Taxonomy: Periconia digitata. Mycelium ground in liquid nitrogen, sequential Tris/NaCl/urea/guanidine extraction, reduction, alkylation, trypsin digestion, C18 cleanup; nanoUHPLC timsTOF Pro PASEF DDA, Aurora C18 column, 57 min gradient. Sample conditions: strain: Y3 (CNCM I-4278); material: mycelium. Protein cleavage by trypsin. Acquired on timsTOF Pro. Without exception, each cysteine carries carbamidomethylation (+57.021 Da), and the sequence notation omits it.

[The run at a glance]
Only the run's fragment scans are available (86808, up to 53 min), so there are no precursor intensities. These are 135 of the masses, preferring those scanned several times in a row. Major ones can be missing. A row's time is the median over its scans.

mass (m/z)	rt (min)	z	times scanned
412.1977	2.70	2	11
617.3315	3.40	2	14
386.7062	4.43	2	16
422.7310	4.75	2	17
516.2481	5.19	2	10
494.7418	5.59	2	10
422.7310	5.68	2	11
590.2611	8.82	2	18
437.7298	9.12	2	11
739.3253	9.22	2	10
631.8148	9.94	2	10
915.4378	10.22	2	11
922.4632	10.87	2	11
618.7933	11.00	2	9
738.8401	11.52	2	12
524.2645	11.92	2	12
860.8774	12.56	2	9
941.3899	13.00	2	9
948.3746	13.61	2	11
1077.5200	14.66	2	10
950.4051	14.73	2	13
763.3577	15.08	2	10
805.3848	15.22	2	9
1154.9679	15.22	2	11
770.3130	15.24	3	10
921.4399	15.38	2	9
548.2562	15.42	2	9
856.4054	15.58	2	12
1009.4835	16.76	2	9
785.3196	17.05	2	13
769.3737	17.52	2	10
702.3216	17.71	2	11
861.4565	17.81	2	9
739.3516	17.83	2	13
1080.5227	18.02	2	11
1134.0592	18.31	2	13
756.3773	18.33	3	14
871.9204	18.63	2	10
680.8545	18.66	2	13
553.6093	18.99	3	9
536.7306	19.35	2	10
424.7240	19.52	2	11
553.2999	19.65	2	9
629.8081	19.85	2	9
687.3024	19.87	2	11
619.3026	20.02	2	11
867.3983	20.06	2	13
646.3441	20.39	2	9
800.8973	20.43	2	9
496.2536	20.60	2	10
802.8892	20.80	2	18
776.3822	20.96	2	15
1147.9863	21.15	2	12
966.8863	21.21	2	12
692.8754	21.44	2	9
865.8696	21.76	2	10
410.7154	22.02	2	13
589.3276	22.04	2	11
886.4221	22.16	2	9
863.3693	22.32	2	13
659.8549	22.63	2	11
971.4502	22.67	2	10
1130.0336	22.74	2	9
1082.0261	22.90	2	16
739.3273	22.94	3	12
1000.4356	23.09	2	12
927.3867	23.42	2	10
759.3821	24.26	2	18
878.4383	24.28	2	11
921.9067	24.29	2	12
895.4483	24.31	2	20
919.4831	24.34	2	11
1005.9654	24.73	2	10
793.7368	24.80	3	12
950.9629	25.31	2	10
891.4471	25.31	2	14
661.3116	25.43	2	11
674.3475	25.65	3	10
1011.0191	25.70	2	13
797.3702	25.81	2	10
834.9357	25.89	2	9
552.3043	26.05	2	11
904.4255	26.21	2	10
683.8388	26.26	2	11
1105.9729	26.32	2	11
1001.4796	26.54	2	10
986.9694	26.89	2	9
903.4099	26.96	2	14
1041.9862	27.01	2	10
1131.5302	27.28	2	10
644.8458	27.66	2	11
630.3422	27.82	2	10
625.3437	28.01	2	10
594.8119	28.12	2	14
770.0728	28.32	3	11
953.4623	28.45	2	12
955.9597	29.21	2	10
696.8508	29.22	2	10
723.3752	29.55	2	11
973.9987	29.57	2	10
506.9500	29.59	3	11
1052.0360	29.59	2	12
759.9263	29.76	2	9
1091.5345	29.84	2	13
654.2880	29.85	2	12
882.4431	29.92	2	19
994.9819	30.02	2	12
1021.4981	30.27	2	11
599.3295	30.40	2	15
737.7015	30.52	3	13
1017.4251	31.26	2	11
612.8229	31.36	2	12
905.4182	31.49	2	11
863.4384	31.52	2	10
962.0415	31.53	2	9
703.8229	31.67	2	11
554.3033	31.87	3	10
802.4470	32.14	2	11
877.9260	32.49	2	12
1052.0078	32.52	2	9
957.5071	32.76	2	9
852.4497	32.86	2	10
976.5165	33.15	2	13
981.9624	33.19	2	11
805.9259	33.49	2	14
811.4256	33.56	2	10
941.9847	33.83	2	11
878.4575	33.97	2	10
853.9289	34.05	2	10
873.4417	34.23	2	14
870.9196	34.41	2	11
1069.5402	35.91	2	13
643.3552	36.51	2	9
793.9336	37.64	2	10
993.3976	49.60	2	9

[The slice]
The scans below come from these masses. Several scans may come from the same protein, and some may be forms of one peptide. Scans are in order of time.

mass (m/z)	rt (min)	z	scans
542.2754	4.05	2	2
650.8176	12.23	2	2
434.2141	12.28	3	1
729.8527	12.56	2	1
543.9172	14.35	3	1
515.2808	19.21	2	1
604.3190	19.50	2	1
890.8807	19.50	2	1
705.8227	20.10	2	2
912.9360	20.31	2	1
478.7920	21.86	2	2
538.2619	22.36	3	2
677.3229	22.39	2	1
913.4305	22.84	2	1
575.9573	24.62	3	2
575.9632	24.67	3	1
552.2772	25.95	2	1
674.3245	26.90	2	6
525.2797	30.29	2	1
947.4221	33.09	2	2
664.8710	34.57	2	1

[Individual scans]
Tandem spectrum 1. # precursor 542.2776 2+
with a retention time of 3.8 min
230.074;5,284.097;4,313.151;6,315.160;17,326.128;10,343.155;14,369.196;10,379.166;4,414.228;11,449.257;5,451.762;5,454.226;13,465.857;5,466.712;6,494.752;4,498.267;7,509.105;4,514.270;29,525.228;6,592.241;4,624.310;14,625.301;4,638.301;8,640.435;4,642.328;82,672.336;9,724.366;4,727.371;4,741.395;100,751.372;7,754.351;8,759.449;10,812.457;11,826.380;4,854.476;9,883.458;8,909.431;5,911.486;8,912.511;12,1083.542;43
Peak annotations: 230.07: b(3), 313.15: y(5)-17^2, 343.16: b(4), 514.27: y(4), 624.31: y(5)-18, 625.30: y(5)-17, 642.33: y(5), 724.37: y(6)-17, 741.40: y(6), 754.35: b(8)-18, 854.48: y(7), 909.43: b(9), 911.49: y(8), 1083.54: p
Sequence: GDGLVQTTHR
Confidence: very high

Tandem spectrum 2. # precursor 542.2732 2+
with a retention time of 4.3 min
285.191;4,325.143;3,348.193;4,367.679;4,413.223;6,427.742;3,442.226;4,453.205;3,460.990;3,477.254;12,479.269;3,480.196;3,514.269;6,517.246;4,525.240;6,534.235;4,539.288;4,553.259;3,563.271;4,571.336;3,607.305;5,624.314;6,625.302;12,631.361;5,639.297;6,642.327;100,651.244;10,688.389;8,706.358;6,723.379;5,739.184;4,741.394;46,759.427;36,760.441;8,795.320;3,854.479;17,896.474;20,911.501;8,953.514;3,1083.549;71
The same precursor as scan 1 and at about the same time. The peaks in common include scan 1's y(4), y(5), y(6), y(7) and y(8).
Peak annotations: 413.22: y(3), 427.74: y(7)^2, 442.23: b(5), 514.27: y(4), 553.26: b(6)-17, 624.31: y(5)-18, 625.30: y(5)-17, 642.33: y(5), 723.38: y(6)-18, 741.39: y(6), 854.48: y(7), 911.50: y(8), 1083.55: p
Sequence: GDGLVQTTHR
Confidence: very high

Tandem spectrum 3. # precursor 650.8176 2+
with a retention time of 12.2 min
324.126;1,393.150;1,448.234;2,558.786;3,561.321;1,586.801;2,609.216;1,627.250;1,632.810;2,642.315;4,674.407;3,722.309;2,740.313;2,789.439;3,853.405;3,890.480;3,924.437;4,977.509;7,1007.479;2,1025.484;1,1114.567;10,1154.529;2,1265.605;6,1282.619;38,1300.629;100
Peak annotations: 324.13: b(3), 393.15: b(4)-18, 448.23: y(4), 561.32: y(5), 609.22: b(6)-18, 642.32: p-17^2, 674.41: y(6), 722.31: b(7)-18, 740.31: b(7), 789.44: y(7), 853.41: b(8), 890.48: y(8), 924.44: b(9), 977.51: y(9), 1007.48: b(10)-18, 1025.48: b(10), 1114.57: y(10), 1154.53: b(11), 1300.63: p
Sequence: EGHSTDLLATEK
Confidence: very high

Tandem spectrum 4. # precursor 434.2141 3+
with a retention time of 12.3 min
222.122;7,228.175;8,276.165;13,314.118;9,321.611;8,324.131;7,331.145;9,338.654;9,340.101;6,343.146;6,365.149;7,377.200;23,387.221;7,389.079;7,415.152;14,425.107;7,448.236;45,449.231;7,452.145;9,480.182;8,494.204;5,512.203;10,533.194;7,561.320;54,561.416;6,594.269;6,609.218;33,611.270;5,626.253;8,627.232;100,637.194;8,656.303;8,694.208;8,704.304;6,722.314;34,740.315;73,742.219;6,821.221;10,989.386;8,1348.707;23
Same neutral mass as scan 3, at another charge and at about the same time. The peaks in common include scan 3's b(3), b(7), y(4) and y(5).
Peak annotations: 314.12: b(6)^2, 324.13: b(3), 377.20: y(3), 448.24: y(4), 512.20: b(5), 561.32: y(5), 609.22: b(6)-18, 627.23: b(6), 740.32: b(7)
Sequence: EGHSTDLLATEK
Confidence: very high

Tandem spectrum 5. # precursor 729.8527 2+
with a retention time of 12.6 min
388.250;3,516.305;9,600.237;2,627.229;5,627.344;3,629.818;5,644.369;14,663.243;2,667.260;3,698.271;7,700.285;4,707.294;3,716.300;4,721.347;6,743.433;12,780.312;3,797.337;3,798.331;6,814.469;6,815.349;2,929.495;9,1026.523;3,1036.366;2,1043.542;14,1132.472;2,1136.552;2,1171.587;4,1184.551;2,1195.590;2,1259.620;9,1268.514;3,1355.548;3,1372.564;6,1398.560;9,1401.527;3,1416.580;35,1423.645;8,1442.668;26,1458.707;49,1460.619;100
Peak annotations: 388.25: y(3), 516.31: y(4), 627.23: b(6)-18, 627.34: y(5)-17, 629.82: y(11)^2, 644.37: y(5), 698.27: b(7)-18, 721.35: p-17^2, 743.43: y(6), 797.34: b(8)-18, 798.33: b(8)-17, 814.47: y(7), 815.35: b(8), 929.50: y(8), 1026.52: y(9)-17, 1043.54: y(9), 1171.59: y(10), 1184.55: b(11), 1458.71: p
Sequence: EASQNDAVQQLQK
Confidence: very high

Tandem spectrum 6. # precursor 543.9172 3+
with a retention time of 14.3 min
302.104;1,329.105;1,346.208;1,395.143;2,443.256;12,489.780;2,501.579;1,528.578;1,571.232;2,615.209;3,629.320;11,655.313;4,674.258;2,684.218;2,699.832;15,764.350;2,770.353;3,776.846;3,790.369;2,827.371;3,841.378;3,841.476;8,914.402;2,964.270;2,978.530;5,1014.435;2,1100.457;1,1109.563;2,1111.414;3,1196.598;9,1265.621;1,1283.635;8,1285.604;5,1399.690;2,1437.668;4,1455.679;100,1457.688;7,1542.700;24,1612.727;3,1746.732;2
Peak annotations: 329.11: b(4)-18, 346.21: y(4), 395.14: b(8)^2, 443.26: y(5), 629.32: y(7), 699.83: y(14)^2, 841.48: y(9), 978.53: y(10), 1109.56: y(11), 1196.60: y(12), 1265.62: y(13)-18, 1283.64: y(13), 1437.67: y(15)-18, 1455.68: y(15), 1542.70: y(16)
Sequence: SSGDSSMHLVGEPGAAK
Confidence: very high

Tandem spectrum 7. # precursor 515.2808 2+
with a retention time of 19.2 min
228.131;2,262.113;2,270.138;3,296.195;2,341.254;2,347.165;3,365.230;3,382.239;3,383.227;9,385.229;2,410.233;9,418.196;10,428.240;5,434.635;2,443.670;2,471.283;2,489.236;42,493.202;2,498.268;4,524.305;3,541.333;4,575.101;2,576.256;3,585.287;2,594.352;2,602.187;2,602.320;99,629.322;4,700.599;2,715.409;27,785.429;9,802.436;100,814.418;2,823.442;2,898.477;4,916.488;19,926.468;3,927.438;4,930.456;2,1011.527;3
Peak annotations: 228.13: b(2), 347.17: y(3), 410.23: b(4)-18, 418.20: y(4), 428.24: b(4), 489.24: y(5), 524.31: b(5)-17, 541.33: b(5), 585.29: y(6)-17, 594.35: b(6)-18, 602.32: y(6), 715.41: y(7), 785.43: y(8)-17, 802.44: y(8), 898.48: y(9)-18, 916.49: y(9)
Sequence: LNSILAAGDR
Confidence: very high

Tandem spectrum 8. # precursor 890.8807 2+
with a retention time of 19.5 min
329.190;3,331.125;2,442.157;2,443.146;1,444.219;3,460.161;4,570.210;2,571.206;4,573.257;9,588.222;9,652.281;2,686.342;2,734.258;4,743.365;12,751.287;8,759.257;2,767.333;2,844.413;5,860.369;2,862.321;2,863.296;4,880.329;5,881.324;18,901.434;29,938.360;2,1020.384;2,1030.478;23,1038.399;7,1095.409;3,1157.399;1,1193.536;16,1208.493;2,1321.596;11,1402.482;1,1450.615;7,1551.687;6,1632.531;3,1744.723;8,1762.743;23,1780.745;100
Peak annotations: 329.19: y(3), 331.13: b(3), 442.16: b(4)-18, 443.15: b(4)-17, 444.22: y(4), 460.16: b(4), 570.21: b(5)-18, 571.21: b(5)-17, 573.26: y(5), 588.22: b(5), 686.34: y(6), 734.26: b(6)-17, 743.37: y(7), 751.29: b(6), 767.33: y(14)-18^2, 844.41: y(8), 862.32: b(7)-18, 863.30: b(7)-17, 880.33: b(7), 901.43: y(9), 1020.38: b(9)-18, 1030.48: y(10), 1038.40: b(9), 1095.41: b(10), 1193.54: y(11), 1208.49: b(11), 1321.60: y(12), 1551.69: y(14), 1780.75: p
Sequence: DNTEQYEGTGLEDGPR
Confidence: very high

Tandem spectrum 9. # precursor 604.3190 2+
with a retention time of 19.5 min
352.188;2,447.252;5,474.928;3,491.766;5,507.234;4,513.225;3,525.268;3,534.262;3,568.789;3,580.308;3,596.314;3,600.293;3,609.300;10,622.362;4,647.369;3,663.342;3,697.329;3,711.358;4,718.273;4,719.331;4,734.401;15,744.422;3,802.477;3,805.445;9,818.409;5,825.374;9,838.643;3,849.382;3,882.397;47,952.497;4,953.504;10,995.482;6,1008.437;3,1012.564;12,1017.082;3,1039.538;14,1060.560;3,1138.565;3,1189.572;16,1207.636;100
Peak annotations: 647.37: y(6), 734.40: y(7), 805.45: y(8), 952.50: y(9), 1039.54: y(10)
Sequence: APSFASTASQLK
Confidence: high

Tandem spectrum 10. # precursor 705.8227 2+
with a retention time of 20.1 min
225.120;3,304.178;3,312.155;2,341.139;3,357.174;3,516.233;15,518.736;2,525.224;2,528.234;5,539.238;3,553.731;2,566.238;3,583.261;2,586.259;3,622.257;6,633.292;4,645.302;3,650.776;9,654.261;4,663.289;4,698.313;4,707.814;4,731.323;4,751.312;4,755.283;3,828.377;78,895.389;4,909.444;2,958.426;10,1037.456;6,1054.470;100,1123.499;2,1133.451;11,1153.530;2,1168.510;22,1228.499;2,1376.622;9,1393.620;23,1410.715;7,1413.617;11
Peak annotations: 225.12: b(2)-18, 341.14: int NPE, 357.17: b(3), 516.23: y(4), 518.74: y(9)-18^2, 525.22: int PSQPD, 539.24: int PEPSQ, 566.24: b(5)-17, 583.26: b(5), 654.26: int PSQPDE, 663.29: b(6)-17, 731.32: y(6), 828.38: y(7), 1054.47: y(9), 1168.51: y(10)
Sequence: (ac)-SLNPEPSQPDER
Confidence: high

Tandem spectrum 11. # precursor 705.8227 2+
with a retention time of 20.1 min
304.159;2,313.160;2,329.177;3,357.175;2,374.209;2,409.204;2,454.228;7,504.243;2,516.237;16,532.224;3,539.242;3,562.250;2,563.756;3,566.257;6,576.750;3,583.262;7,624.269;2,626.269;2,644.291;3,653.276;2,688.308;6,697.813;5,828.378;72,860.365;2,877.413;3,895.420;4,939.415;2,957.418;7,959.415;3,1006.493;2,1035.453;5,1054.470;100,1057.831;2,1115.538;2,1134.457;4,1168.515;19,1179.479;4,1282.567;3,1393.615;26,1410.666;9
Same precursor as scan 10 and at about the same time. The peaks in common include scan 10's b(3), b(5), y(4), y(7), y(9) and y(10).
Peak annotations: 304.16: y(2), 329.18: a(3), 357.18: b(3), 454.23: b(4), 516.24: y(4), 539.24: int PEPSQ, 583.26: b(5), 644.29: y(5), 828.38: y(7), 939.42: y(8)-18, 957.42: y(8), 1054.47: y(9), 1168.52: y(10)
Sequence: (ac)-SLNPEPSQPDER
Confidence: very high

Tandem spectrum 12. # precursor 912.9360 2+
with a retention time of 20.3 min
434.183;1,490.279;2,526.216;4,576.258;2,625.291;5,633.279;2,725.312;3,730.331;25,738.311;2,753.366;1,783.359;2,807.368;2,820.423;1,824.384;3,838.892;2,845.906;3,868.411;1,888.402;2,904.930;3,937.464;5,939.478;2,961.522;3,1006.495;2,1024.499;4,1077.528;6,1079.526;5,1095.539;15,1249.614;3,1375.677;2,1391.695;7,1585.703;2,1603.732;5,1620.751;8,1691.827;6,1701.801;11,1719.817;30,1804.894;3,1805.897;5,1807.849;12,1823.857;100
Peak annotations: 434.18: y(4), 576.26: y(6), 633.28: y(7), 725.31: b(7), 730.33: y(8), 753.37: b(16)^2, 783.36: y(9)-18, 824.38: b(8), 888.40: y(10), 937.46: b(9), 1006.50: b(10)-18, 1024.50: b(10), 1077.53: b(11)-18, 1095.54: b(11), 1249.61: b(13), 1603.73: b(17)-17, 1620.75: b(17), 1691.83: a(18), 1701.80: b(18)-18, 1719.82: b(18)
Sequence: LNGSSEHVLSAPGAANDVS
Confidence: very high

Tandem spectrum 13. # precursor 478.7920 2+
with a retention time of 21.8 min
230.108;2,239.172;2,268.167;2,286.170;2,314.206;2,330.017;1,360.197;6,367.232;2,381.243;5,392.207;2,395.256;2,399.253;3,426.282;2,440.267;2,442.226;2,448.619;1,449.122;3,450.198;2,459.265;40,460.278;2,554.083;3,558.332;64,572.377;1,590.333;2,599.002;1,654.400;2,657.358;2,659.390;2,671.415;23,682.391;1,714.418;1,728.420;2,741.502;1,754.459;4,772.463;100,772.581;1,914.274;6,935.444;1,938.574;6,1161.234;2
Peak annotations: 268.17: b(3)-18, 314.21: int TIV, 360.20: y(4), 381.24: b(4)-18, 399.25: b(4), 459.27: y(5), 558.33: y(6), 671.42: y(7), 754.46: y(8)-18, 772.46: y(8)
Sequence: AITIVVGGAR
Confidence: very high

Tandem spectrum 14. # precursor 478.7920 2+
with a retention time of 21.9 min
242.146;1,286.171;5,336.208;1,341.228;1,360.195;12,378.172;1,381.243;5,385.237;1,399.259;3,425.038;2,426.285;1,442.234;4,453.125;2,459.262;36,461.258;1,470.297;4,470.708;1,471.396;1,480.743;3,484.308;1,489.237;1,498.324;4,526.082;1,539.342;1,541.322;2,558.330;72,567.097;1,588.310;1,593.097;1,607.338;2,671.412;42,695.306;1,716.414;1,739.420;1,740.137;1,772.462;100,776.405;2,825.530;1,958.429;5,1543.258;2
Same precursor as scan 13 and at about the same time. Shared peaks include scan 13's b(4), y(4), y(5), y(6), y(7) and y(8).
Peak annotations: 286.17: b(3), 336.21: y(7)^2, 360.20: y(4), 381.24: b(4)-18, 399.26: b(4), 442.23: y(5)-17, 459.26: y(5), 498.32: b(5), 558.33: y(6), 671.41: y(7), 772.46: y(8)
Sequence: AITIVVGGAR
Confidence: very high

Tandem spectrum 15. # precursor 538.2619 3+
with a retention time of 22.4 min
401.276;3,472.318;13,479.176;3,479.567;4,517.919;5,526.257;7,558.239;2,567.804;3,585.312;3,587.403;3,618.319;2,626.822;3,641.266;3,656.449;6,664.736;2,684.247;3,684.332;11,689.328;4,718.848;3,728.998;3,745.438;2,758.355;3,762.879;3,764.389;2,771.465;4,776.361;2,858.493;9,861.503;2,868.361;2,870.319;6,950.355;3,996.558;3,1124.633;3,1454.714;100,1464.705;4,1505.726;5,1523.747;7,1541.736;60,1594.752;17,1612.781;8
Peak annotations: 401.28: y(3), 472.32: y(4), 479.18: b(9)^2, 618.32: y(11)-17^2, 626.82: y(11)^2, 656.45: y(6), 684.33: y(12)^2, 718.85: y(13)-18^2, 771.47: y(7), 858.49: y(8), 1454.71: y(13), 1523.75: y(14)-18, 1541.74: y(14), 1612.78: p
Sequence: ASSDQEHSDAIALLR
Confidence: high

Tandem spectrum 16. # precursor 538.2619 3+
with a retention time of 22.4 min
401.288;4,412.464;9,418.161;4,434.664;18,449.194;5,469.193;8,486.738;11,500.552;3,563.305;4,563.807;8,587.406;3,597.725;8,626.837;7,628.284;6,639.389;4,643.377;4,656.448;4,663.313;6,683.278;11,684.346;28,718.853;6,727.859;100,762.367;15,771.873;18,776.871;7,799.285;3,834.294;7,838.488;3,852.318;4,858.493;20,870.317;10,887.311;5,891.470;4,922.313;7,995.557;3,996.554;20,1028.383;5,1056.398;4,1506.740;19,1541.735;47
Same precursor as scan 15 and at about the same time. The peaks in common include scan 15's y(6), y(8), y(11)^2, y(12)^2 and y(14).
Peak annotations: 401.29: y(3), 626.84: y(11)^2, 656.45: y(6), 663.31: b(13)^2, 684.35: y(12)^2, 718.85: y(13)-18^2, 727.86: y(13)^2, 762.37: y(14)-18^2, 858.49: y(8), 995.56: y(9), 1028.38: b(10), 1541.74: y(14)
Sequence: ASSDQEHSDAIALLR
Confidence: very high

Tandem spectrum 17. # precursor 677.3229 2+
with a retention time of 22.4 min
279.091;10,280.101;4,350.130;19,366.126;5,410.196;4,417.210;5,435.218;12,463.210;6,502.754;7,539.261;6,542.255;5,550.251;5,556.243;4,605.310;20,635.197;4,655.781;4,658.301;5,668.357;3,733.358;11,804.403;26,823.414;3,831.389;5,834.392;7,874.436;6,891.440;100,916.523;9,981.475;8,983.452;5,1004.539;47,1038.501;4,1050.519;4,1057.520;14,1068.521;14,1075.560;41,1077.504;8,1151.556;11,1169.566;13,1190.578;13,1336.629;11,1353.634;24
Peak annotations: 279.09: b(2), 350.13: b(3), 435.22: a(4), 463.21: b(4), 502.75: y(9)^2, 550.25: b(5), 605.31: y(5), 733.36: y(6), 804.40: y(7), 891.44: y(8), 1004.54: y(9), 1075.56: y(10), 1190.58: y(11)
Sequence: YDALSAQLEESK
Confidence: very high

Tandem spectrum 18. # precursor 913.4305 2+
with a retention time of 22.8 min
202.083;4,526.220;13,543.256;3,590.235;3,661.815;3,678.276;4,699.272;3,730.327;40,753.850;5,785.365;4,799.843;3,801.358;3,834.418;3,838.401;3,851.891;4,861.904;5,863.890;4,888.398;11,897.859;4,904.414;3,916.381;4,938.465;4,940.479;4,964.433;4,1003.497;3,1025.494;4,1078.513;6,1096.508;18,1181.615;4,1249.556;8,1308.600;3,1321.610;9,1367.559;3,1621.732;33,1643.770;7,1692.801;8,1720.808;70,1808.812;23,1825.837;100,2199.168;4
Relative to scan 12, the neutral mass is about 0.99 Da heavier. Shared peaks include that scan's y(8) and y(10). Shifted by that mass, divided by the ion's charge: that scan's b(9) to 938.47, b(10) to 1025.49, b(11) to 1096.51, b(16)^2 to 753.85, b(17) to 1621.73.
Peak annotations: 526.22: int PGAAND, 730.33: y(8), 753.85: b(16)^2, 801.36: y(9), 851.89: b(18)-18^2, 888.40: y(10), 904.41: p-18^2, 938.47: b(9), 1025.49: b(10), 1078.51: b(11)-18, 1096.51: b(11), 1321.61: b(14), 1621.73: b(17), 1692.80: a(18), 1720.81: b(18), 1825.84: p
Sequence: LN(deam)GSSEHVLSAPGAANDVS
Confidence: moderate

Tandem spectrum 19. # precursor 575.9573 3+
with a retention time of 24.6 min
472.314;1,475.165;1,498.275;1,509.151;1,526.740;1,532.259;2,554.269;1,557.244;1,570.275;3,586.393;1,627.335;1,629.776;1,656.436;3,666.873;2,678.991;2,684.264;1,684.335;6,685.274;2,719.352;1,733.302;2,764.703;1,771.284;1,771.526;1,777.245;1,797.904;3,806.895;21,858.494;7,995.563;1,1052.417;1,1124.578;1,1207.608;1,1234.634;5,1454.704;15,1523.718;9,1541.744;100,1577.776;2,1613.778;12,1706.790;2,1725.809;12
Relative to scan 15, the neutral mass is about 113.09 Da heavier. Recurring here: scan 15's y(4), y(6), y(8), y(12)^2, y(13) and y(14).
Peak annotations: 472.31: y(4), 498.28: y(9)^2, 570.28: p-17^3, 656.44: y(6), 684.34: y(12)^2, 719.35: y(13)-17^2, 797.90: y(15)-18^2, 806.90: y(15)^2, 858.49: y(8), 995.56: y(9), 1052.42: b(10)-18, 1124.58: y(10), 1234.63: y(11)-18, 1454.70: y(13), 1523.72: y(14)-18, 1541.74: y(14)
Sequence: LASSDQEHSDAIALLR
Confidence: high

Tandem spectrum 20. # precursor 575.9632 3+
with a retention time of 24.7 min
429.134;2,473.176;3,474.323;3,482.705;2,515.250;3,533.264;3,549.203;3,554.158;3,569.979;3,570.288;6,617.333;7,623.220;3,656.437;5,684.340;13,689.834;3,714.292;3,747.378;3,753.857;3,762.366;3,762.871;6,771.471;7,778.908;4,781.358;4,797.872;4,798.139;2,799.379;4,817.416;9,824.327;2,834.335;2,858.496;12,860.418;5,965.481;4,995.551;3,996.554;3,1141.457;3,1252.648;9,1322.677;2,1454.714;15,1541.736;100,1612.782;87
The same precursor as scan 19 and at about the same time. Shared peaks include scan 19's y(6), y(8), y(9), y(12)^2, y(13) and y(14).
Peak annotations: 570.29: p-17^3, 656.44: y(6), 684.34: y(12)^2, 714.29: b(7)-17, 762.37: y(14)-18^2, 771.47: y(7), 858.50: y(8), 995.55: y(9), 996.55: y(9) 13C, 1141.46: b(11), 1252.65: y(11), 1454.71: y(13), 1541.74: y(14), 1612.78: y(15)
Sequence: LASSDQEHSDAIALLR
Confidence: very high

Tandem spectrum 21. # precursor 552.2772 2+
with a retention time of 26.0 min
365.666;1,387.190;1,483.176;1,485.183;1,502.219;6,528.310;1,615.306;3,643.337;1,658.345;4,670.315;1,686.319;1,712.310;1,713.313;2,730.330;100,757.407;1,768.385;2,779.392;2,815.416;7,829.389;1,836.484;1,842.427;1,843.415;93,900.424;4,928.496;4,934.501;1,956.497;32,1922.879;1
Peak annotations: 365.67: b(6)^2, 387.19: b(3), 502.22: b(4), 615.31: b(5), 712.31: b(6)-18, 713.31: b(6)-17, 730.33: b(6), 815.42: a(7), 843.42: b(7), 928.50: a(8), 956.50: b(8)
Sequence: RTEDLDIIE
Confidence: high

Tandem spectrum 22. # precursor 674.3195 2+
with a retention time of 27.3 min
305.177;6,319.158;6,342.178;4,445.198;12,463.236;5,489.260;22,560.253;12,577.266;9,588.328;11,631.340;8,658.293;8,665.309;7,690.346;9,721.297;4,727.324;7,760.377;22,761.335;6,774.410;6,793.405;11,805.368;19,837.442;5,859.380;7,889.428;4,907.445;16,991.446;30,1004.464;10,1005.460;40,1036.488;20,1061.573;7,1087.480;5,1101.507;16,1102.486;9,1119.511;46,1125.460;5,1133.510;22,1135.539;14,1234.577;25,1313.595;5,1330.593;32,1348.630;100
Peak annotations: 319.16: y(3), 489.26: y(5), 588.33: y(6), 665.31: p-18^2, 774.41: y(7), 859.38: b(7), 889.43: y(8), 1004.46: y(9), 1133.51: y(10), 1234.58: y(11)
Sequence: LTEDDWVAVDGK
Confidence: very high

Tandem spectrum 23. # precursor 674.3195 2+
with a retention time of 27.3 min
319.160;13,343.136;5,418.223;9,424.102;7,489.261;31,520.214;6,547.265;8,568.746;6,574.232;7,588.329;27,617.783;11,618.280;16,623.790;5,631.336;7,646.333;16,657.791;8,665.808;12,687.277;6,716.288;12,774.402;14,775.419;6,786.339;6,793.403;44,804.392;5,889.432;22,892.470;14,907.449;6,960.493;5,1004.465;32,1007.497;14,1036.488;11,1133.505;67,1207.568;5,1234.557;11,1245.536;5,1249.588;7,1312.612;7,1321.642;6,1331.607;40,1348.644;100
Same precursor as scan 22 and at about the same time. Shared peaks include that scan's y(3), y(5), y(6), y(7), y(8), y(9), y(10) and y(11).
Peak annotations: 319.16: y(3), 418.22: y(4), 489.26: y(5), 574.23: b(5), 588.33: y(6), 617.78: y(11)^2, 618.28: y(11)^2 13C, 665.81: p-17^2, 774.40: y(7), 889.43: y(8), 1004.47: y(9), 1133.51: y(10), 1234.56: y(11)
Sequence: LTEDDWVAVDGK
Confidence: very high

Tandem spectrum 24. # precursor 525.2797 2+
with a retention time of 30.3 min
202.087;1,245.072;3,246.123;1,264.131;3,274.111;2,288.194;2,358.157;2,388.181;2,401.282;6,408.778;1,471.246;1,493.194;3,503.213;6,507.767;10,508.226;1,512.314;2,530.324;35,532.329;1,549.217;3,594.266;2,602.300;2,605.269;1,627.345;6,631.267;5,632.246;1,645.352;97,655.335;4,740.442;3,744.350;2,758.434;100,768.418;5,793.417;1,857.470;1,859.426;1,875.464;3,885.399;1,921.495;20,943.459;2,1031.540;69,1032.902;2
Peak annotations: 264.13: a(2), 358.16: int IDE, 388.18: b(3)-17, 401.28: y(3), 503.21: b(4)-17, 512.31: y(4)-18, 530.32: y(4), 627.35: y(5)-18, 631.27: b(5)-18, 632.25: b(5)-17, 645.35: y(5), 744.35: b(6)-18, 758.43: y(6), 921.50: y(7)
Sequence: QYIDELLR
Confidence: very high

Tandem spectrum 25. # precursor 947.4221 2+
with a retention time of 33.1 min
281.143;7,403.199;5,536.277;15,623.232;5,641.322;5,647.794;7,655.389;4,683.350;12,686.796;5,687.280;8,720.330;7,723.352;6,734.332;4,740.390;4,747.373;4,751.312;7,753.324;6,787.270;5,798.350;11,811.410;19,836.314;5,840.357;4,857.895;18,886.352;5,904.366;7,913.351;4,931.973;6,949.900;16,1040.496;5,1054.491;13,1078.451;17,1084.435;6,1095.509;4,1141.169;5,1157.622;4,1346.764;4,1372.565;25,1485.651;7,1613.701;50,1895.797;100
Peak annotations: 536.28: b(5), 683.35: b(6), 734.33: b(13)-17^2, 753.32: y(6), 798.35: b(14)-18^2, 811.41: b(7), 840.36: y(7), 1054.49: b(9), 1613.70: b(14)
Sequence: HGEVIFQDQSDDIEVY
Confidence: high

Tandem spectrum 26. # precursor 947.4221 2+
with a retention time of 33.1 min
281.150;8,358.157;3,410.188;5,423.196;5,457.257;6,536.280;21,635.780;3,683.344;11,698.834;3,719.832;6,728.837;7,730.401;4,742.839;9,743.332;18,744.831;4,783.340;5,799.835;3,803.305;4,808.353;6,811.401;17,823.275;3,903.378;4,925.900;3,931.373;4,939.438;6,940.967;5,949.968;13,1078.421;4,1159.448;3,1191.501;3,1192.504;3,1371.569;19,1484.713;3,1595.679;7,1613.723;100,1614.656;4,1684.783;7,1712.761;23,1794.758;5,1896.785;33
Same precursor as scan 25 and at about the same time. Recurring here: that scan's b(5), b(6), b(7) and b(14).
Peak annotations: 281.15: y(2), 358.16: int DIE, 410.19: y(3), 423.20: b(4), 536.28: b(5), 683.34: b(6), 742.84: b(13)^2, 811.40: b(7), 1371.57: b(12), 1595.68: b(14)-18, 1613.72: b(14), 1712.76: b(15)
Sequence: HGEVIFQDQSDDIEVY
Confidence: very high

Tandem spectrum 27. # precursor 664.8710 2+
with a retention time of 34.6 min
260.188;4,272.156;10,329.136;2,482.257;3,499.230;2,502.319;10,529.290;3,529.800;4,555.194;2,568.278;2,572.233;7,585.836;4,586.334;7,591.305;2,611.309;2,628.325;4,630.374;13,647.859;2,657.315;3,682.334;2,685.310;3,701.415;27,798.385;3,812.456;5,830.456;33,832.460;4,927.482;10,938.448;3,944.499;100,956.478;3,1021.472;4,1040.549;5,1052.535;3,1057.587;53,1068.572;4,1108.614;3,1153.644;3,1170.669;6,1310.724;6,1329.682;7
Peak annotations: 272.16: b(3), 482.26: b(5)-17, 502.32: y(4), 529.29: y(9)^2, 585.84: y(10)^2, 611.31: b(6)-17, 628.33: b(6), 630.37: y(5), 682.33: b(7)-17, 701.42: y(6), 812.46: y(7)-18, 830.46: y(7), 927.48: y(8)-17, 938.45: b(9)-18, 944.50: y(8), 956.48: b(9), 1040.55: y(9)-17, 1052.54: b(10)-17, 1057.59: y(9), 1153.64: y(10)-17, 1170.67: y(10)
Sequence: SALLNEAQELLK
Confidence: very high

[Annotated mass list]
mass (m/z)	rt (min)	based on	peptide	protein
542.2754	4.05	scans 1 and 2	GDGLVQTTHR	diacylglycerol O-acyltransferase (A0A9W4UTF1)
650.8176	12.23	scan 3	EGHSTDLLATEK	Uncharacterized protein (A0A9W4XNP3)
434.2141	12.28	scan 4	EGHSTDLLATEK	Uncharacterized protein (A0A9W4XNP3)
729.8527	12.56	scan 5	EASQNDAVQQLQK	Uncharacterized protein (A0A9W4XNP3)
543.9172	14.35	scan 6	SSGDSSMHLVGEPGAAK	Uncharacterized protein (A0A9W4XNP3)
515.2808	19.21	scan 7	LNSILAAGDR	Uncharacterized protein (A0A9W4XNP3)
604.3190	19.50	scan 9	APSFASTASQLK	Uncharacterized protein (A0A9W4XIU9)
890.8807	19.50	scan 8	DNTEQYEGTGLEDGPR	diacylglycerol O-acyltransferase (A0A9W4UTF1)
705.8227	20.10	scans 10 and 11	(ac)-SLNPEPSQPDER	diacylglycerol O-acyltransferase (A0A9W4UTF1)
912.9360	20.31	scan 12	LNGSSEHVLSAPGAANDVS	Uncharacterized protein (A0A9W4XNP3)
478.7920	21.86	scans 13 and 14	AITIVVGGAR	diacylglycerol O-acyltransferase (A0A9W4UTF1)
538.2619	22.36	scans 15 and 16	ASSDQEHSDAIALLR	Uncharacterized protein (A0A9W4XNP3)
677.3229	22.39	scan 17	YDALSAQLEESK	Uncharacterized protein (A0A9W4XNP3)
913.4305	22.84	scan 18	LN(deam)GSSEHVLSAPGAANDVS (uncertain)	Uncharacterized protein (A0A9W4XNP3), if the peptide is right
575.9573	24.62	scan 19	LASSDQEHSDAIALLR	Uncharacterized protein (A0A9W4XNP3)
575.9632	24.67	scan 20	LASSDQEHSDAIALLR	Uncharacterized protein (A0A9W4XNP3)
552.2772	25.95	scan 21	RTEDLDIIE	diacylglycerol O-acyltransferase (A0A9W4UTF1)
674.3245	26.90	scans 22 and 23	LTEDDWVAVDGK	Uncharacterized protein (A0A9W4XNP3)
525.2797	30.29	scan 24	QYIDELLR	diacylglycerol O-acyltransferase (A0A9W4UTF1)
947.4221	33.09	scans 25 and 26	HGEVIFQDQSDDIEVY	diacylglycerol O-acyltransferase (A0A9W4UTF1)
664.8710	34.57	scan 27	SALLNEAQELLK	Uncharacterized protein (A0A9W4XIU9)

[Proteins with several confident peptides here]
- Scans 1, 2, 8, 10, 11, 13, 14, 21, 24, 25 and 26: 7 peptides of diacylglycerol O-acyltransferase (PDIGIT_LOCUS15080, A0A9W4UTF1). These scans cover residues 2-13, 97-122, 144-159, 395-404, 522-529 and 542-550 of its 550 residues.
- Scans 3, 4, 5, 6, 7, 12, 15, 16, 17, 19, 20, 22 and 23: 9 peptides of Uncharacterized protein (PDIGIT_LOCUS4824, A0A9W4XNP3). These scans cover residues 1498-1513, 1518-1529, 1564-1576, 1578-1589, 1695-1704 and 1781-1828 of its 1828 residues. Scan 18 may belong here too.
- Scans 9 and 27: 2 peptides of Uncharacterized protein (PDIGIT_LOCUS3131, A0A9W4XIU9). These scans cover residues 98-109 and 139-150 of its 241 residues.